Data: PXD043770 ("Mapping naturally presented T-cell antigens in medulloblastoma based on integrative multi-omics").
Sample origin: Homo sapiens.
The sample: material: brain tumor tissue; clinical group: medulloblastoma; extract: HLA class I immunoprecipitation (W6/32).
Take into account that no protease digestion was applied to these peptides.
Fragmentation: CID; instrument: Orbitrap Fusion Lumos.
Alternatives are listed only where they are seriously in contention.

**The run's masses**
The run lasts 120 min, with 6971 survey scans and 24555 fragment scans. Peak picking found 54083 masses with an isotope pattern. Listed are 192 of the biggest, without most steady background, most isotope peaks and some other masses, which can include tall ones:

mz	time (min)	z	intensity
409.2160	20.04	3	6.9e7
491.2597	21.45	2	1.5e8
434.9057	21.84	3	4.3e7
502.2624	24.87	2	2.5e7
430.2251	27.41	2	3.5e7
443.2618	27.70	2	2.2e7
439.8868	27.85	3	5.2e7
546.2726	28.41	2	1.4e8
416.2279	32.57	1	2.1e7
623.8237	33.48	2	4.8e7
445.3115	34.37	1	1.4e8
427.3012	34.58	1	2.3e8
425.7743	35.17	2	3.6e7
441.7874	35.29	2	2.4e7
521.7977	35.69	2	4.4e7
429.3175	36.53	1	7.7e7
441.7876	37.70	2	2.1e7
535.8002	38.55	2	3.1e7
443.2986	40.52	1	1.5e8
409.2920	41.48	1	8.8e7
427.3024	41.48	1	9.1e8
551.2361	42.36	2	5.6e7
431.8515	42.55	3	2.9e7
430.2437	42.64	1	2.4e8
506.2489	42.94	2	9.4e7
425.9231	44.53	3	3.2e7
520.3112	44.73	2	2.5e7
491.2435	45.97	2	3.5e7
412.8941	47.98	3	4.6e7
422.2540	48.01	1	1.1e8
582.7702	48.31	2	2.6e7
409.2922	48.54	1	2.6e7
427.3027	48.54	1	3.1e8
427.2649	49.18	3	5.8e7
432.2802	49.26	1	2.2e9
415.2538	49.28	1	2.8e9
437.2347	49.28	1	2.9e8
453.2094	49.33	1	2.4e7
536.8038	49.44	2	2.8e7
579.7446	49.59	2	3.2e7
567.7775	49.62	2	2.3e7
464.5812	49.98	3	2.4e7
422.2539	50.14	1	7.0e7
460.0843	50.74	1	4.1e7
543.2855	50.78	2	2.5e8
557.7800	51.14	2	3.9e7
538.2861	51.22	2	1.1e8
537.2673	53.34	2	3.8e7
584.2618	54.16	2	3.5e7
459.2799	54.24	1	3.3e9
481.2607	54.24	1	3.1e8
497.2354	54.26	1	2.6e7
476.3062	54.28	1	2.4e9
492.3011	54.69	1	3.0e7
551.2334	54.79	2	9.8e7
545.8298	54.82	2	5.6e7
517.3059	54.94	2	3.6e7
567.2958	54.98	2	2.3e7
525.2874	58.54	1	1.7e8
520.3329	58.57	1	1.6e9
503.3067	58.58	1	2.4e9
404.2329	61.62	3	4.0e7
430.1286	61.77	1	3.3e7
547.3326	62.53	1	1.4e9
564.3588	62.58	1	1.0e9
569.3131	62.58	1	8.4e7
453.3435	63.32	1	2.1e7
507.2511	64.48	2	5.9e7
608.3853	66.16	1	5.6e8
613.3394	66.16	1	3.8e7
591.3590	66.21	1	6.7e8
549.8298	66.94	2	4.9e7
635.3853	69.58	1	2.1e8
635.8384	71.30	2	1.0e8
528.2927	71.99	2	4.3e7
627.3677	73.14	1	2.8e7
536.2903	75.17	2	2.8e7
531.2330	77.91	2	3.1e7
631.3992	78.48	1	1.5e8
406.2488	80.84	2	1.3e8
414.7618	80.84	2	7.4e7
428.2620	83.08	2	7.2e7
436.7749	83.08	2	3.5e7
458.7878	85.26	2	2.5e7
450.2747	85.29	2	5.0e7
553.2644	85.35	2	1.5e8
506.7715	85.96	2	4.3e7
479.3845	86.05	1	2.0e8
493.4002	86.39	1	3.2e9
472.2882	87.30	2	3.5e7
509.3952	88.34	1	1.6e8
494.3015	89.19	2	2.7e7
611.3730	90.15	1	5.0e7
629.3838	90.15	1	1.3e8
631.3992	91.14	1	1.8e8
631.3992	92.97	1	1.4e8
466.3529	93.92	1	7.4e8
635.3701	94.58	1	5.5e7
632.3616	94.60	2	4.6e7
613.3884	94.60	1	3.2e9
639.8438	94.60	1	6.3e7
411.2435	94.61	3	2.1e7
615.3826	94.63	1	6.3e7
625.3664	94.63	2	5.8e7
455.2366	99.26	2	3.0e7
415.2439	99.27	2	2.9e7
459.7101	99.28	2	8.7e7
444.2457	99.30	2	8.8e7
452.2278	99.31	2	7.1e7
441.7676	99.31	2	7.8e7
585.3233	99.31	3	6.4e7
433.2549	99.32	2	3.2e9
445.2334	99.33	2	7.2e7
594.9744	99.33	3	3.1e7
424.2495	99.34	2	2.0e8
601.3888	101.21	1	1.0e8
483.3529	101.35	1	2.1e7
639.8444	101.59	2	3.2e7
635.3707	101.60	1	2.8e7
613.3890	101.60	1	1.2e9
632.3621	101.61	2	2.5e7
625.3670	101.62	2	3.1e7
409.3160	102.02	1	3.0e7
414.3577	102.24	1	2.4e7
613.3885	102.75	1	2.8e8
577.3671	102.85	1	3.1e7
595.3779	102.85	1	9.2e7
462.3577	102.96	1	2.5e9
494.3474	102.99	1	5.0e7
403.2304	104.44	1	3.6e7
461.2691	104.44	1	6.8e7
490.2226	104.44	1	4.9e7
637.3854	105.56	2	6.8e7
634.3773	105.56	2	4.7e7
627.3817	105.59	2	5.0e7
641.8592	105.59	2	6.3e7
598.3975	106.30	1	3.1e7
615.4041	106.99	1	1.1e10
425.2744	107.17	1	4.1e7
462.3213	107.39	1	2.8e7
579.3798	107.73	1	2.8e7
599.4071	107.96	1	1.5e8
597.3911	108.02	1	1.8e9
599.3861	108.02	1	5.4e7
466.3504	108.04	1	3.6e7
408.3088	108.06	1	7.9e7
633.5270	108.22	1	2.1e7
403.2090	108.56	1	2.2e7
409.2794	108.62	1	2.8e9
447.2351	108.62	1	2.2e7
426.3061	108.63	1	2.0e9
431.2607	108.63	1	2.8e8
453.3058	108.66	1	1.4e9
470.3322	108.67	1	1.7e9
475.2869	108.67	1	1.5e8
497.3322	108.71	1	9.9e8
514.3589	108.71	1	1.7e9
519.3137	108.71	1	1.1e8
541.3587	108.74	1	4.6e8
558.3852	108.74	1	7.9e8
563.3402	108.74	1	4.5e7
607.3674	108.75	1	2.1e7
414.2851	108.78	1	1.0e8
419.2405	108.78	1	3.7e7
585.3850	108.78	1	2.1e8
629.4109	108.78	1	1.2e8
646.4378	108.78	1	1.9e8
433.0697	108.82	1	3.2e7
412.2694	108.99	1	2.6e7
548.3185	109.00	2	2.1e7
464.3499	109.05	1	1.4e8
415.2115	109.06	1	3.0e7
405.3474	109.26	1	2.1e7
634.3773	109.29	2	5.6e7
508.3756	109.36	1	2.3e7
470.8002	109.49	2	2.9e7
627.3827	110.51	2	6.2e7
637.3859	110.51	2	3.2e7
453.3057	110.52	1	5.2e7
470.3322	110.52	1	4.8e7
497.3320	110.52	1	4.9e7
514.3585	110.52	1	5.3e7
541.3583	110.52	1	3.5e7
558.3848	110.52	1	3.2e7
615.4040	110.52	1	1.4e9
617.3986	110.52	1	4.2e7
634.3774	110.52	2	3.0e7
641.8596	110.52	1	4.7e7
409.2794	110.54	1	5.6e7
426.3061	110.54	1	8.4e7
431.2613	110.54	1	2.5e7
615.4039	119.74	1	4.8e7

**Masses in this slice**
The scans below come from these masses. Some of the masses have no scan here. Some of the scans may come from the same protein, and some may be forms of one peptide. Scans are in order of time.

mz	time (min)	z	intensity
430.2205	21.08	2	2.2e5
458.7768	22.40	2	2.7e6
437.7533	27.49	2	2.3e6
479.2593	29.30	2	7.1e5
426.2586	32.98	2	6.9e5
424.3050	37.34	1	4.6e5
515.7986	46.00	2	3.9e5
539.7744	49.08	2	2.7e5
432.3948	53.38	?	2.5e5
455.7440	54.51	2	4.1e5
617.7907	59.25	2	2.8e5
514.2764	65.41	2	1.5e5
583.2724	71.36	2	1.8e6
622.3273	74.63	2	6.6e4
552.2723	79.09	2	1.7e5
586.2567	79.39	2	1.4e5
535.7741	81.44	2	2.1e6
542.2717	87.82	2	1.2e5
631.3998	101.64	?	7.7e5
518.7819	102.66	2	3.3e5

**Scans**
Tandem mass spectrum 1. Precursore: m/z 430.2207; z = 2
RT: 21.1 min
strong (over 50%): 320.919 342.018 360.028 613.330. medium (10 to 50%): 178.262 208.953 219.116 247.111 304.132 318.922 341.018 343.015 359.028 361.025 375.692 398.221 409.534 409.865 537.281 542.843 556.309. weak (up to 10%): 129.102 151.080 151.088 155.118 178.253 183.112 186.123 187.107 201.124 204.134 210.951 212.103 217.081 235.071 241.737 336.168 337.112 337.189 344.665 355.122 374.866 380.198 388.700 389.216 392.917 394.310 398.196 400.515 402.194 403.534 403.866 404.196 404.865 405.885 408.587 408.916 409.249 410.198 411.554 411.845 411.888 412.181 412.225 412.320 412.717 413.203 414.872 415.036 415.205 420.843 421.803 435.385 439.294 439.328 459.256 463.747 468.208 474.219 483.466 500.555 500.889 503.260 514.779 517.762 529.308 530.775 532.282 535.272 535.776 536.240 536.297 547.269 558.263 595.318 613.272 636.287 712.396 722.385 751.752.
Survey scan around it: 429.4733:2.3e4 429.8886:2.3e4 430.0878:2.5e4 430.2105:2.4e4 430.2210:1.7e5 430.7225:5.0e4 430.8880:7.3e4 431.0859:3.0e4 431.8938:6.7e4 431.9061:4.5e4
First choice: M(ox)VGPPGTGK (prob. 0.99)
From: Katanin p60 ATPase-containing subunit A-like 1 (KATNAL1, Q9BW62) (or a close relative)
What each peak is:
m/z 204.13: y2
m/z 459.26: y5
m/z 556.31: y6
m/z 613.33: y7
m/z 712.40: y8
m/z 247.11: b2
m/z 304.13: b3
m/z 129.10: y1-18
m/z 186.12: y2-18
m/z 187.11: y2-17
m/z 595.32: y7-18
m/z 183.11: b2-64
m/z 337.19: b4-64
m/z 219.12: a2
m/z 398.22: precursor-64(2+)

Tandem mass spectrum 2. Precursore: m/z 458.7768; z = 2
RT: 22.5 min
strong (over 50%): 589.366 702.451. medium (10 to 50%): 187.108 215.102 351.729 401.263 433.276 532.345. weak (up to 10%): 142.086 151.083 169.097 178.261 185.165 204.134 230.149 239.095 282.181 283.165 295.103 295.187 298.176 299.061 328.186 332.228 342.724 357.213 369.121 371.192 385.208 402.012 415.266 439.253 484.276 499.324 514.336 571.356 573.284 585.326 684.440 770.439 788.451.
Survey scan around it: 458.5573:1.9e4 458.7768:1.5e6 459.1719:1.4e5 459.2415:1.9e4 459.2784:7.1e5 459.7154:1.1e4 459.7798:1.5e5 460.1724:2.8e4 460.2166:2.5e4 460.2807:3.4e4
First choice: DVIGVTKGK (prob. 0.99)
From: Large ribosomal subunit protein uL3 (RPL3, P39023)
What each peak is:
m/z 204.13: y2
m/z 332.23: y3
m/z 433.28: y4
m/z 532.35: y5
m/z 589.37: y6
m/z 295.19: y6(2+)
m/z 702.45: y7
m/z 351.73: y7(2+)
m/z 401.26: y8(2+)
m/z 215.10: b2
m/z 328.19: b3
m/z 385.21: b4
m/z 484.28: b5
m/z 585.33: b6
m/z 357.21: b7(2+)
m/z 770.44: b8
m/z 415.27: y4-18
m/z 514.34: y5-18
m/z 571.36: y6-18
m/z 684.44: y7-18
m/z 342.72: y7-18(2+)
m/z 187.11: a2
m/z 230.15: int. TK

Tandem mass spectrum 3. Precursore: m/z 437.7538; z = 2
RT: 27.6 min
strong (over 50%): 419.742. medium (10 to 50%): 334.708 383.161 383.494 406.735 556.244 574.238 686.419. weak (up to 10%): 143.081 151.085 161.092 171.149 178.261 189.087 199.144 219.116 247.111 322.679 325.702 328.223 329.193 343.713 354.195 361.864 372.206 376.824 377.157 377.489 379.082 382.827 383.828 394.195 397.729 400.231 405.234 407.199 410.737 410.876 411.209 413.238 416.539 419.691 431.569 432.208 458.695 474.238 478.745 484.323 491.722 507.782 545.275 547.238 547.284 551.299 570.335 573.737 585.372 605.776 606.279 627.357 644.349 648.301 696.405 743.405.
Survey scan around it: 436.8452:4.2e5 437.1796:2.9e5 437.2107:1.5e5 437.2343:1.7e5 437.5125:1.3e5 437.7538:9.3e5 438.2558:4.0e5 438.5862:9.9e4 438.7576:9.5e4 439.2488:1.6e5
First choice: TSTTRPVL (prob. 0.99)
From: BBSome complex member BBS1 (BBS1, Q8NFJ9)
What each peak is:
m/z 328.22: y3
m/z 484.32: y4
m/z 585.37: y5
m/z 686.42: y6
m/z 343.71: y6(2+)
m/z 189.09: b2
m/z 547.28: b5
m/z 743.41: b7
m/z 372.21: b7(2+)
m/z 334.71: y6-18(2+)
m/z 161.09: a2

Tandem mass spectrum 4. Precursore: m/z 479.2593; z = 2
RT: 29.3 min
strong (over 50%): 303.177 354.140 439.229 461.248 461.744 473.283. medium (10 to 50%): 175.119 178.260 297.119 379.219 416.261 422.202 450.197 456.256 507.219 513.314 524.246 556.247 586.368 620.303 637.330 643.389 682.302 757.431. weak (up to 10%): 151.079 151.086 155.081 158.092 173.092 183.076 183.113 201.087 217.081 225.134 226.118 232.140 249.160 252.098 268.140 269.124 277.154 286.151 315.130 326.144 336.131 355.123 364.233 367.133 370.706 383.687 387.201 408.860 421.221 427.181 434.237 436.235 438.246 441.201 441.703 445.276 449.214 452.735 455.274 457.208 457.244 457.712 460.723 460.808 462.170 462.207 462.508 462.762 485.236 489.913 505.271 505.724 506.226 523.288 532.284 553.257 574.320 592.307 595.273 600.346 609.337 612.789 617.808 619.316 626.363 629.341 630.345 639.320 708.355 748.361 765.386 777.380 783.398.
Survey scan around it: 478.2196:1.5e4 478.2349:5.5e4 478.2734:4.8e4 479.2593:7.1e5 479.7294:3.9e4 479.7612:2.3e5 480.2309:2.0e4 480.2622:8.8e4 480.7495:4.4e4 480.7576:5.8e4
First choice: GEQGLIGQR (prob. 0.35); or QGEGAVLQR (prob. 0.35); or GEQGLGIQR (prob. 0.25)
From: Collagen alpha-1(XXVII) chain (COL27A1, Q8IZC6), if the peptide is right
What each peak is under the best match:
m/z 175.12: y1
m/z 303.18: y2
m/z 473.28: y4
m/z 586.37: y5
m/z 643.39: y6
m/z 315.13: b3
m/z 485.24: b5
m/z 783.40: b8
m/z 158.09: y1-17
m/z 286.15: y2-17
m/z 455.27: y4-18
m/z 456.26: y4-17
m/z 626.36: y6-17
m/z 297.12: b3-18
m/z 354.14: b4-18
m/z 355.12: b4-17
m/z 637.33: b7-18
m/z 765.39: b8-18
m/z 457.24: a5

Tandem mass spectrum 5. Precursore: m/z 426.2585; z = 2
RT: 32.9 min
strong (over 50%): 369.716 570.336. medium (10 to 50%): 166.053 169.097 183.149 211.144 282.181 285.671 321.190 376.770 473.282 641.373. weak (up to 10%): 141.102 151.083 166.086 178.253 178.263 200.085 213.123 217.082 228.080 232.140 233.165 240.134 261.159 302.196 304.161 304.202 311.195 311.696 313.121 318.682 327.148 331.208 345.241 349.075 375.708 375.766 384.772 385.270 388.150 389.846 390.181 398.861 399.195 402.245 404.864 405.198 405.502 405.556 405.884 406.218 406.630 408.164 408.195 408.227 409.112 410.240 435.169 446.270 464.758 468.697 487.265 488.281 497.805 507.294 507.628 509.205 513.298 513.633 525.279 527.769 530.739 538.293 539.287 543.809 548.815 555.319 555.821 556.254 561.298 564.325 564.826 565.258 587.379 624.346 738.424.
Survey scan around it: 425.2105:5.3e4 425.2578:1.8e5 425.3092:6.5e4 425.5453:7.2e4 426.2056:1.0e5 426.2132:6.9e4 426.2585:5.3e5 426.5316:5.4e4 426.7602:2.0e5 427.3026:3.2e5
First choice: LPAPAAVGR (prob. 0.99)
From: Protein LSM14 homolog A (LSM14A, Q8ND56)
What each peak is:
m/z 232.14: y2
m/z 331.21: y3
m/z 402.25: y4
m/z 473.28: y5
m/z 570.34: y6
m/z 285.67: y6(2+)
m/z 641.37: y7
m/z 321.19: y7(2+)
m/z 738.42: y8
m/z 369.72: y8(2+)
m/z 211.14: b2
m/z 282.18: b3
m/z 624.35: y7-17
m/z 183.15: a2
m/z 141.10: int. PA-28
m/z 169.10: int. PA
m/z 240.13: int. APA
m/z 408.23: int. PAPAA
m/z 507.29: int. PAPAAV

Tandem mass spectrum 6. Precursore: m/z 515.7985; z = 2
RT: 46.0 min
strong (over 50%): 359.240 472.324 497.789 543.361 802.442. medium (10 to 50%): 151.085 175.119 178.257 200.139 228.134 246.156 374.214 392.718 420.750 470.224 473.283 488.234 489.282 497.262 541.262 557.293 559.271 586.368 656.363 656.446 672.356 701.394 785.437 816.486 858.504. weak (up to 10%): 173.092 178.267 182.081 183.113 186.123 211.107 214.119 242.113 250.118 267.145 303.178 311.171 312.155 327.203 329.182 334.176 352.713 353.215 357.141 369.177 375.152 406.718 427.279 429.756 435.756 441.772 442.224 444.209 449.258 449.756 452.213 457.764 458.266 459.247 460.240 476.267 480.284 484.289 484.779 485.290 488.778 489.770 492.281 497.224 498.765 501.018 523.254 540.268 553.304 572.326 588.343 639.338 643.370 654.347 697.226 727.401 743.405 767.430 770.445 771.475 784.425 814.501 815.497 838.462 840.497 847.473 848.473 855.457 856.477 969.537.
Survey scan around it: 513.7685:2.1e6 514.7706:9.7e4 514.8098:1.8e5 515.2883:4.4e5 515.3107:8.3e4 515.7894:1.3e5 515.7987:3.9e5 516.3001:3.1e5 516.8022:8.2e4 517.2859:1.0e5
First choice: ATSDLAIIAR (prob. 0.99)
From: Pre-mRNA-splicing factor ATP-dependent RNA helicase PRP16 (DHX38, Q92620)
What each peak is:
m/z 175.12: y1
m/z 246.16: y2
m/z 359.24: y3
m/z 472.32: y4
m/z 543.36: y5
m/z 656.45: y6
m/z 771.48: y7
m/z 858.50: y8
m/z 429.76: y8(2+)
m/z 480.28: y9(2+)
m/z 173.09: b2
m/z 375.15: b4
m/z 488.23: b5
m/z 559.27: b6
m/z 672.36: b7
m/z 785.44: b8
m/z 856.48: b9
m/z 840.50: y8-18
m/z 420.75: y8-18(2+)
m/z 242.11: b3-18
m/z 357.14: b4-18
m/z 470.22: b5-18
m/z 541.26: b6-18
m/z 654.35: b7-18
m/z 767.43: b8-18
m/z 838.46: b9-18
m/z 460.24: a5

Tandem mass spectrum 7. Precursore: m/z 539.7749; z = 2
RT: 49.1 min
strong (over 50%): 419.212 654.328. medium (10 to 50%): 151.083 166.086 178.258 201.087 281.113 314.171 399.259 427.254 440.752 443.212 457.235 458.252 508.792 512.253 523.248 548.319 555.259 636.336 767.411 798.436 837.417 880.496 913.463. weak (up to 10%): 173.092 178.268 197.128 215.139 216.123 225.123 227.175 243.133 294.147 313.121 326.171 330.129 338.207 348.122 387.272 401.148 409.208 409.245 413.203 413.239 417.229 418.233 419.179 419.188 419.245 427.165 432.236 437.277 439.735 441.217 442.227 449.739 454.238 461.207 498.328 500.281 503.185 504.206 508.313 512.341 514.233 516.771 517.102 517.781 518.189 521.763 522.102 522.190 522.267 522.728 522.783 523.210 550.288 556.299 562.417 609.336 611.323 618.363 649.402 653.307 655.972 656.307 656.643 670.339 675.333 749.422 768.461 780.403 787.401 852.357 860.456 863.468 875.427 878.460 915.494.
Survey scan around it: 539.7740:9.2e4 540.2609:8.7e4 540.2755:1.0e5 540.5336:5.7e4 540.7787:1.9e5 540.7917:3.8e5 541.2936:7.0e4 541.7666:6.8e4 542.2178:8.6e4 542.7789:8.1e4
First choice: AEELLNKDF (prob. 0.99)
From: AP2-associated protein kinase 1 (AAK1, Q2M2I8)
What each peak is:
m/z 166.09: y1
m/z 281.11: y2
m/z 409.21: y3
m/z 523.25: y4
m/z 636.34: y5
m/z 749.42: y6
m/z 878.46: y7
m/z 439.74: y7(2+)
m/z 201.09: b2
m/z 330.13: b3
m/z 443.21: b4
m/z 556.30: b5
m/z 670.34: b6
m/z 798.44: b7
m/z 913.46: b8
m/z 457.24: b8(2+)
m/z 860.46: y7-18
m/z 653.31: b6-17
m/z 173.09: a2

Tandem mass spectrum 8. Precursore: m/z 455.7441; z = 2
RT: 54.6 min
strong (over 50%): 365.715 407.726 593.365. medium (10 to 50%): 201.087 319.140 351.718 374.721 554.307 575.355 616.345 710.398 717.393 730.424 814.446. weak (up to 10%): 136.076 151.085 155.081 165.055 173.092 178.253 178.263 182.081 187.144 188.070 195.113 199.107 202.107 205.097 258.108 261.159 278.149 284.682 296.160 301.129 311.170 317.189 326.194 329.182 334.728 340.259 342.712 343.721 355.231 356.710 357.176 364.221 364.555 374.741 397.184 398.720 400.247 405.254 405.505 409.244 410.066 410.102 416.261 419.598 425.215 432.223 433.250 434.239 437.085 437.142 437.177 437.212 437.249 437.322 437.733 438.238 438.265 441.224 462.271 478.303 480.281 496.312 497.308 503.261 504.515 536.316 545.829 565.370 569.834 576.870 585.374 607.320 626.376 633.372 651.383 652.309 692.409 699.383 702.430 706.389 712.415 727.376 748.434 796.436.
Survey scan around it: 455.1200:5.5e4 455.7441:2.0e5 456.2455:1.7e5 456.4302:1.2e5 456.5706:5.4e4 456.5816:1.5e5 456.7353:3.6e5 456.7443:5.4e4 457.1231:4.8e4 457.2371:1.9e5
First choice: AEGVLHVW (prob. 0.90)
From: Interferon gamma receptor 1 (IFNGR1, P15260)
What each peak is:
m/z 205.10: y1
m/z 441.22: y3
m/z 554.31: y4
m/z 710.40: y6
m/z 201.09: b2
m/z 258.11: b3
m/z 357.18: b4
m/z 607.32: b6
m/z 706.39: b7
m/z 173.09: a2
m/z 329.18: a4

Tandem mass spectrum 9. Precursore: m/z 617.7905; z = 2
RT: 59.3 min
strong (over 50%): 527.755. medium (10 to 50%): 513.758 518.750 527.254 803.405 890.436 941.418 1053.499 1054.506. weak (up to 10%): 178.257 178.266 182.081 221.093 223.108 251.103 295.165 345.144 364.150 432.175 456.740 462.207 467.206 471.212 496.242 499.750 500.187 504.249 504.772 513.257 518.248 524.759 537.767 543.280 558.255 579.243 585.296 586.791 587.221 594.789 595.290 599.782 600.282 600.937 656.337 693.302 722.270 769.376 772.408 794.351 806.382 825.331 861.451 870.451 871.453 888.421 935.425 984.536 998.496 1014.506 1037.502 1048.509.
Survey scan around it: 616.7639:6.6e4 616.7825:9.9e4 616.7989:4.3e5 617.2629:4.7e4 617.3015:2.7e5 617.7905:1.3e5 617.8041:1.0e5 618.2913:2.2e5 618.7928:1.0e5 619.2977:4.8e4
First choice: GELERAFSYY (prob. 0.99)
From: Serine/arginine-rich splicing factor 7 (SRSF7, Q16629)
What each peak is:
m/z 182.08: y1
m/z 345.14: y2
m/z 432.18: y3
m/z 579.24: y4
m/z 806.38: y6
m/z 935.43: y7
m/z 1048.51: y8
m/z 524.76: y8(2+)
m/z 585.30: b5
m/z 656.34: b6
m/z 803.41: b7
m/z 890.44: b8
m/z 1053.50: b9
m/z 527.25: b9(2+)
m/z 518.25: b9-18(2+)
Probable co-eluting peptide: RM(ox)YPETFLY (2+, m/z 618.29): y2 295.17, b3 467.21, y4 543.28, b5 693.30, y6 769.38, b6 794.35, b7 941.42, b8 1054.51

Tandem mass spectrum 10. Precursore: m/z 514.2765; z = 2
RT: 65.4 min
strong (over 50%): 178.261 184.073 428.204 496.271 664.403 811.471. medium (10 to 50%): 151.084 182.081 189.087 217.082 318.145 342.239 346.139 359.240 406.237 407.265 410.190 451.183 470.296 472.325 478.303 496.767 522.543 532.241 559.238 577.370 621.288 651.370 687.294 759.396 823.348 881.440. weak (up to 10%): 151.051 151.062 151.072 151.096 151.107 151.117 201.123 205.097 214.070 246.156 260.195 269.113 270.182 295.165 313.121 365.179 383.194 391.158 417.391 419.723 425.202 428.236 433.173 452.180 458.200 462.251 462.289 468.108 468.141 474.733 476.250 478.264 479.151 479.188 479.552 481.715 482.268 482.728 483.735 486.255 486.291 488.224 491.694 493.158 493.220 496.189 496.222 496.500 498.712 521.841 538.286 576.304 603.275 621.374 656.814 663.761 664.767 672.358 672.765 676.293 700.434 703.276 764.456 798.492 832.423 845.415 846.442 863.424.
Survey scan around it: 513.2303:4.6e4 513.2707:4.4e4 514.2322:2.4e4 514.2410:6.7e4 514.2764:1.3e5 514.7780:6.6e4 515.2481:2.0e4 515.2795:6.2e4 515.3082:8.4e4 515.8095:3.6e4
First choice: DTFSVAFIK (prob. 0.99)
From: Engulfment and cell motility protein 1 (ELMO1, Q92556)
What each peak is:
m/z 260.20: y2
m/z 407.27: y3
m/z 478.30: y4
m/z 577.37: y5
m/z 664.40: y6
m/z 811.47: y7
m/z 406.24: y7(2+)
m/z 217.08: b2
m/z 451.18: b4
m/z 621.29: b6
m/z 881.44: b8
m/z 346.14: b3-18
m/z 433.17: b4-18
m/z 532.24: b5-18
m/z 603.28: b6-18
m/z 863.42: b8-18
m/z 189.09: a2

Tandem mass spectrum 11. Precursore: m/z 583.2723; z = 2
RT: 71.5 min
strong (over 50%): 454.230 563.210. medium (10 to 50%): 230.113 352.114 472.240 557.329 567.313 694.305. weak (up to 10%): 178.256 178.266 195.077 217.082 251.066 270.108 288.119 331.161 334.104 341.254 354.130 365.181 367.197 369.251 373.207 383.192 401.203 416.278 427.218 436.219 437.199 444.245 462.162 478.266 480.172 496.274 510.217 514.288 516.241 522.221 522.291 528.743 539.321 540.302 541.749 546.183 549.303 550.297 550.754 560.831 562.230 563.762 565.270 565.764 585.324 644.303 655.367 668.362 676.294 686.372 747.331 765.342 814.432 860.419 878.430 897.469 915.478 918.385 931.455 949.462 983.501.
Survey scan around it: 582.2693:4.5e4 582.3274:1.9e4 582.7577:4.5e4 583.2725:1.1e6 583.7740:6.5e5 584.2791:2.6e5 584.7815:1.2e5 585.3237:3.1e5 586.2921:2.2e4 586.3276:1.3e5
First choice: SEALAQPATDY (prob. 0.85)
From: Myelin regulatory factor (MYRF, Q9Y2G1)
What each peak is:
m/z 694.31: y6
m/z 765.34: y7
m/z 878.43: y8
m/z 949.46: y9
m/z 217.08: b2
m/z 288.12: b3
m/z 401.20: b4
m/z 472.24: b5
m/z 676.29: y6-18
m/z 747.33: y7-18
m/z 860.42: y8-18
m/z 931.46: y9-18
m/z 270.11: b3-18
m/z 383.19: b4-18
m/z 454.23: b5-18
m/z 373.21: a4
m/z 444.25: a5

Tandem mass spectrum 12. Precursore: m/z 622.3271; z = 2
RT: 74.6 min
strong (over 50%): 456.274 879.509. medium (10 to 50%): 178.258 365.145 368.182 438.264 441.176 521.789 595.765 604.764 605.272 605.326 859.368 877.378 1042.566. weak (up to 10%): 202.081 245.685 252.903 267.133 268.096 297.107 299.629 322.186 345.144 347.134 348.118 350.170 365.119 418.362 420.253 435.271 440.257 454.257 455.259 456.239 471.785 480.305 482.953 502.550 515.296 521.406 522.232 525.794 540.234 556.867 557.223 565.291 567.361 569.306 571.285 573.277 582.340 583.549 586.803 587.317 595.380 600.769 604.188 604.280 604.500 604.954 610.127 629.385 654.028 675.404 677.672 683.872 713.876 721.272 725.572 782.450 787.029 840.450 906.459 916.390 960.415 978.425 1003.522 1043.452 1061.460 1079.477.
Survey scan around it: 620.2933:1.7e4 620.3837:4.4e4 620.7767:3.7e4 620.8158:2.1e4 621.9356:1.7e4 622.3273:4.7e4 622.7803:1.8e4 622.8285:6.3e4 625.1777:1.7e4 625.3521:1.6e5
First choice: NSYPSLFIFR (prob. 0.99)
From: DnaJ homolog subfamily C member 10 (DNAJC10, Q8IXB1)
What each peak is:
m/z 322.19: y2
m/z 435.27: y3
m/z 582.34: y4
m/z 782.45: y6
m/z 879.51: y7
m/z 440.26: y7(2+)
m/z 1042.57: y8
m/z 521.79: y8(2+)
m/z 202.08: b2
m/z 365.15: b3
m/z 347.13: b3-18
m/z 348.12: b3-17

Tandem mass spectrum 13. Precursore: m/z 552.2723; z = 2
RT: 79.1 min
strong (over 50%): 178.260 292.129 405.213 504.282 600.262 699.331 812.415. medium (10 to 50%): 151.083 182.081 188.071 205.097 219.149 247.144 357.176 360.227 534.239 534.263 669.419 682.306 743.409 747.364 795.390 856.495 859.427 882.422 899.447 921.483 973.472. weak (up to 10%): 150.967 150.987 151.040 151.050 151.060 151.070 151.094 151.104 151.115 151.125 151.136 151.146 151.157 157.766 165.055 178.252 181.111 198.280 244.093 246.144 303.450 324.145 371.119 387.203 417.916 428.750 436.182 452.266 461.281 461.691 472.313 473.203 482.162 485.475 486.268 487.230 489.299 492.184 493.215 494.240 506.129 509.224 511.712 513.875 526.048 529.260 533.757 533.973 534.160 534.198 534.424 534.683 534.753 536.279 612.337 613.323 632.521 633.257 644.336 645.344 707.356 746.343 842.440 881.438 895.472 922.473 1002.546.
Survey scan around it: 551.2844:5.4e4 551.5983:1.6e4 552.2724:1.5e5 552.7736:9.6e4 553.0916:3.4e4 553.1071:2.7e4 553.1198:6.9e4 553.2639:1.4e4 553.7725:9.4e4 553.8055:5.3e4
First choice: NEINEVLSW (prob. 0.99)
From: MSL complex subunit 3 (MSL3, Q8N5Y2) (or a close relative)
What each peak is:
m/z 205.10: y1
m/z 292.13: y2
m/z 405.21: y3
m/z 504.28: y4
m/z 747.36: y6
m/z 244.09: b2
m/z 357.18: b3
m/z 600.26: b5
m/z 699.33: b6
m/z 812.42: b7
m/z 899.45: b8
m/z 387.20: y3-18
m/z 486.27: y4-18
m/z 842.44: y7-18
m/z 682.31: b6-17
m/z 795.39: b7-17
m/z 881.44: b8-18
m/z 882.42: b8-17

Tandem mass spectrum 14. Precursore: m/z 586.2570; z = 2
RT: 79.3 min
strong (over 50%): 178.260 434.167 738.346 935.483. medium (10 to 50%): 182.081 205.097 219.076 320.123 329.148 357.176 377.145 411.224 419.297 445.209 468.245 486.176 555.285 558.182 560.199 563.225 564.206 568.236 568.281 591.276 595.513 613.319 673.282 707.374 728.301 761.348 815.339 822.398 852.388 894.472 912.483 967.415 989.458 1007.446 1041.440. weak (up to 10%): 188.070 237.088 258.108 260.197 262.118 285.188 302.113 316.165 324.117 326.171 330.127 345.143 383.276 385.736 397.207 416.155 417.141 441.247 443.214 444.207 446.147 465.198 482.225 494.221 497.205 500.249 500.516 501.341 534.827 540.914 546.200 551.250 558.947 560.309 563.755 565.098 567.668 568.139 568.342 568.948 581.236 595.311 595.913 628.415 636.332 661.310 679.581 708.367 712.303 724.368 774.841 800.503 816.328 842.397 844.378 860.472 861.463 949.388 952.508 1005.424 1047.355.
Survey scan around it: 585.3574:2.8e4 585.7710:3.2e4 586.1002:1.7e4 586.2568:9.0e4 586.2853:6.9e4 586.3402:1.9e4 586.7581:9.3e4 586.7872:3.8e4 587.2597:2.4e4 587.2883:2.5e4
First choice: VEQSFFNDW (prob. 0.99)
From: Acyl-CoA 6-desaturase (FADS2, O95864)
What each peak is:
m/z 205.10: y1
m/z 320.12: y2
m/z 434.17: y3
m/z 581.24: y4
m/z 728.30: y5
m/z 815.34: y6
m/z 357.18: b3
m/z 444.21: b4
m/z 591.28: b5
m/z 738.35: b6
m/z 852.39: b7
m/z 967.42: b8
m/z 302.11: y2-18
m/z 416.16: y3-18
m/z 417.14: y3-17
m/z 563.23: y4-18
m/z 564.21: y4-17
m/z 345.14: int. EQS
m/z 377.15: int. FND

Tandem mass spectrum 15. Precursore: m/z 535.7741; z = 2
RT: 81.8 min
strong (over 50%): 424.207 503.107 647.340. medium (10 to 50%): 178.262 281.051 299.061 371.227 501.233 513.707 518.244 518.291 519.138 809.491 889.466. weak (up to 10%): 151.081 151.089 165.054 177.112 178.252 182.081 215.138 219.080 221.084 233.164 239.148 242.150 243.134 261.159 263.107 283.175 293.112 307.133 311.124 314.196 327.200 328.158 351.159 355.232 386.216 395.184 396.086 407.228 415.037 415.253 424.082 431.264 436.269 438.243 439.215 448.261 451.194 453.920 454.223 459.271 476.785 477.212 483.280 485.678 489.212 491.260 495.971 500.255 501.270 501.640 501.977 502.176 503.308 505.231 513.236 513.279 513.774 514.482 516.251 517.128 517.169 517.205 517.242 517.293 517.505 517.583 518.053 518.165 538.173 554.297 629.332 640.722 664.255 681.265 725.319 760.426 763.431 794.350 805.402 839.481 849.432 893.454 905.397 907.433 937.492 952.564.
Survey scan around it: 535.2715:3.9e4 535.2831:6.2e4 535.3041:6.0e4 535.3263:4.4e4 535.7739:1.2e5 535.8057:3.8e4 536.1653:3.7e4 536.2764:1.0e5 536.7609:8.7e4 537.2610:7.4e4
First choice: LFSDAILEY (prob. 0.70)
From: Inactive ubiquitin thioesterase OTULINL (OTULINL, Q9NUU6), if the peptide is right
What each peak is:
m/z 182.08: y1
m/z 311.12: y2
m/z 424.21: y3
m/z 261.16: b2
m/z 647.34: b6
m/z 760.43: b7
m/z 889.47: b8
m/z 293.11: y2-18
m/z 629.33: b6-18
m/z 233.16: a2

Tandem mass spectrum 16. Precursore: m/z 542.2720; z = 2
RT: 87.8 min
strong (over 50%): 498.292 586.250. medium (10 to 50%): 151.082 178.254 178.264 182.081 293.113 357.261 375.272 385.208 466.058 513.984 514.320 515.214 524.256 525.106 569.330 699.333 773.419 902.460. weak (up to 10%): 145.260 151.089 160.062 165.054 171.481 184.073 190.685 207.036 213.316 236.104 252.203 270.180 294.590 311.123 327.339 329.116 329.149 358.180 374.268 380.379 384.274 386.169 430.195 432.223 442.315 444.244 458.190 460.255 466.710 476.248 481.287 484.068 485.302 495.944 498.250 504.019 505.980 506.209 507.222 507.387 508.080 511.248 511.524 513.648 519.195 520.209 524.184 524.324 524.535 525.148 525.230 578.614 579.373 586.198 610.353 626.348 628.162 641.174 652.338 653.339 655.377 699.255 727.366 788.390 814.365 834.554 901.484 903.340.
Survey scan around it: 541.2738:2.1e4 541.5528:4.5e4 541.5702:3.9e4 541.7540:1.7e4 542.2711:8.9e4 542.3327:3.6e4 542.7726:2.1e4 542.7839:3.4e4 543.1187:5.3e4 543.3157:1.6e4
First choice: GVLDIAGFEY (prob. 0.99)
From: Unconventional myosin-VI (MYO6, Q9UM54)
What each peak is:
m/z 182.08: y1
m/z 311.12: y2
m/z 458.19: y3
m/z 515.21: y4
m/z 586.25: y5
m/z 699.33: y6
m/z 814.37: y7
m/z 270.18: b3
m/z 385.21: b4
m/z 498.29: b5
m/z 569.33: b6
m/z 626.35: b7
m/z 773.42: b8
m/z 902.46: b9
m/z 293.11: y2-18

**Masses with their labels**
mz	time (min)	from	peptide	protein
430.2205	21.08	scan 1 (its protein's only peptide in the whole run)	M(ox)VGPPGTGK	KATNAL1 (or a close relative) (rests on one peptide)
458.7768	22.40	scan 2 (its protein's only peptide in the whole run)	DVIGVTKGK	RPL3 (rests on one peptide)
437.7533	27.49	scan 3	TSTTRPVL	BBS1
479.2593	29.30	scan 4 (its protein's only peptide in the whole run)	GEQGLIGQR (only a guess)	COL27A1, if the peptide is right (rests on one peptide)
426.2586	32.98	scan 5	LPAPAAVGR	LSM14A
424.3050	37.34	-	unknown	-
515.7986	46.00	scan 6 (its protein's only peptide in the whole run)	ATSDLAIIAR	DHX38 (rests on one peptide)
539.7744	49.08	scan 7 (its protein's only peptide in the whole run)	AEELLNKDF	AAK1 (rests on one peptide)
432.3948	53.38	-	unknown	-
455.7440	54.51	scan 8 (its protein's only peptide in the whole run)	AEGVLHVW	IFNGR1 (rests on one peptide)
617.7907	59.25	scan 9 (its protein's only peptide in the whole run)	GELERAFSYY	SRSF7 (rests on one peptide)
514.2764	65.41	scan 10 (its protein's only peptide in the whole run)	DTFSVAFIK	ELMO1 (rests on one peptide)
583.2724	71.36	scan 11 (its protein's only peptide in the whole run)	SEALAQPATDY	MYRF (rests on one peptide)
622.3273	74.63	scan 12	NSYPSLFIFR	DNAJC10
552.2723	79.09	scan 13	NEINEVLSW	MSL3 (or a close relative)
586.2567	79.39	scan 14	VEQSFFNDW	FADS2
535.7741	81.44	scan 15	LFSDAILEY (uncertain)	OTULINL, if the peptide is right
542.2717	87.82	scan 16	GVLDIAGFEY	MYO6
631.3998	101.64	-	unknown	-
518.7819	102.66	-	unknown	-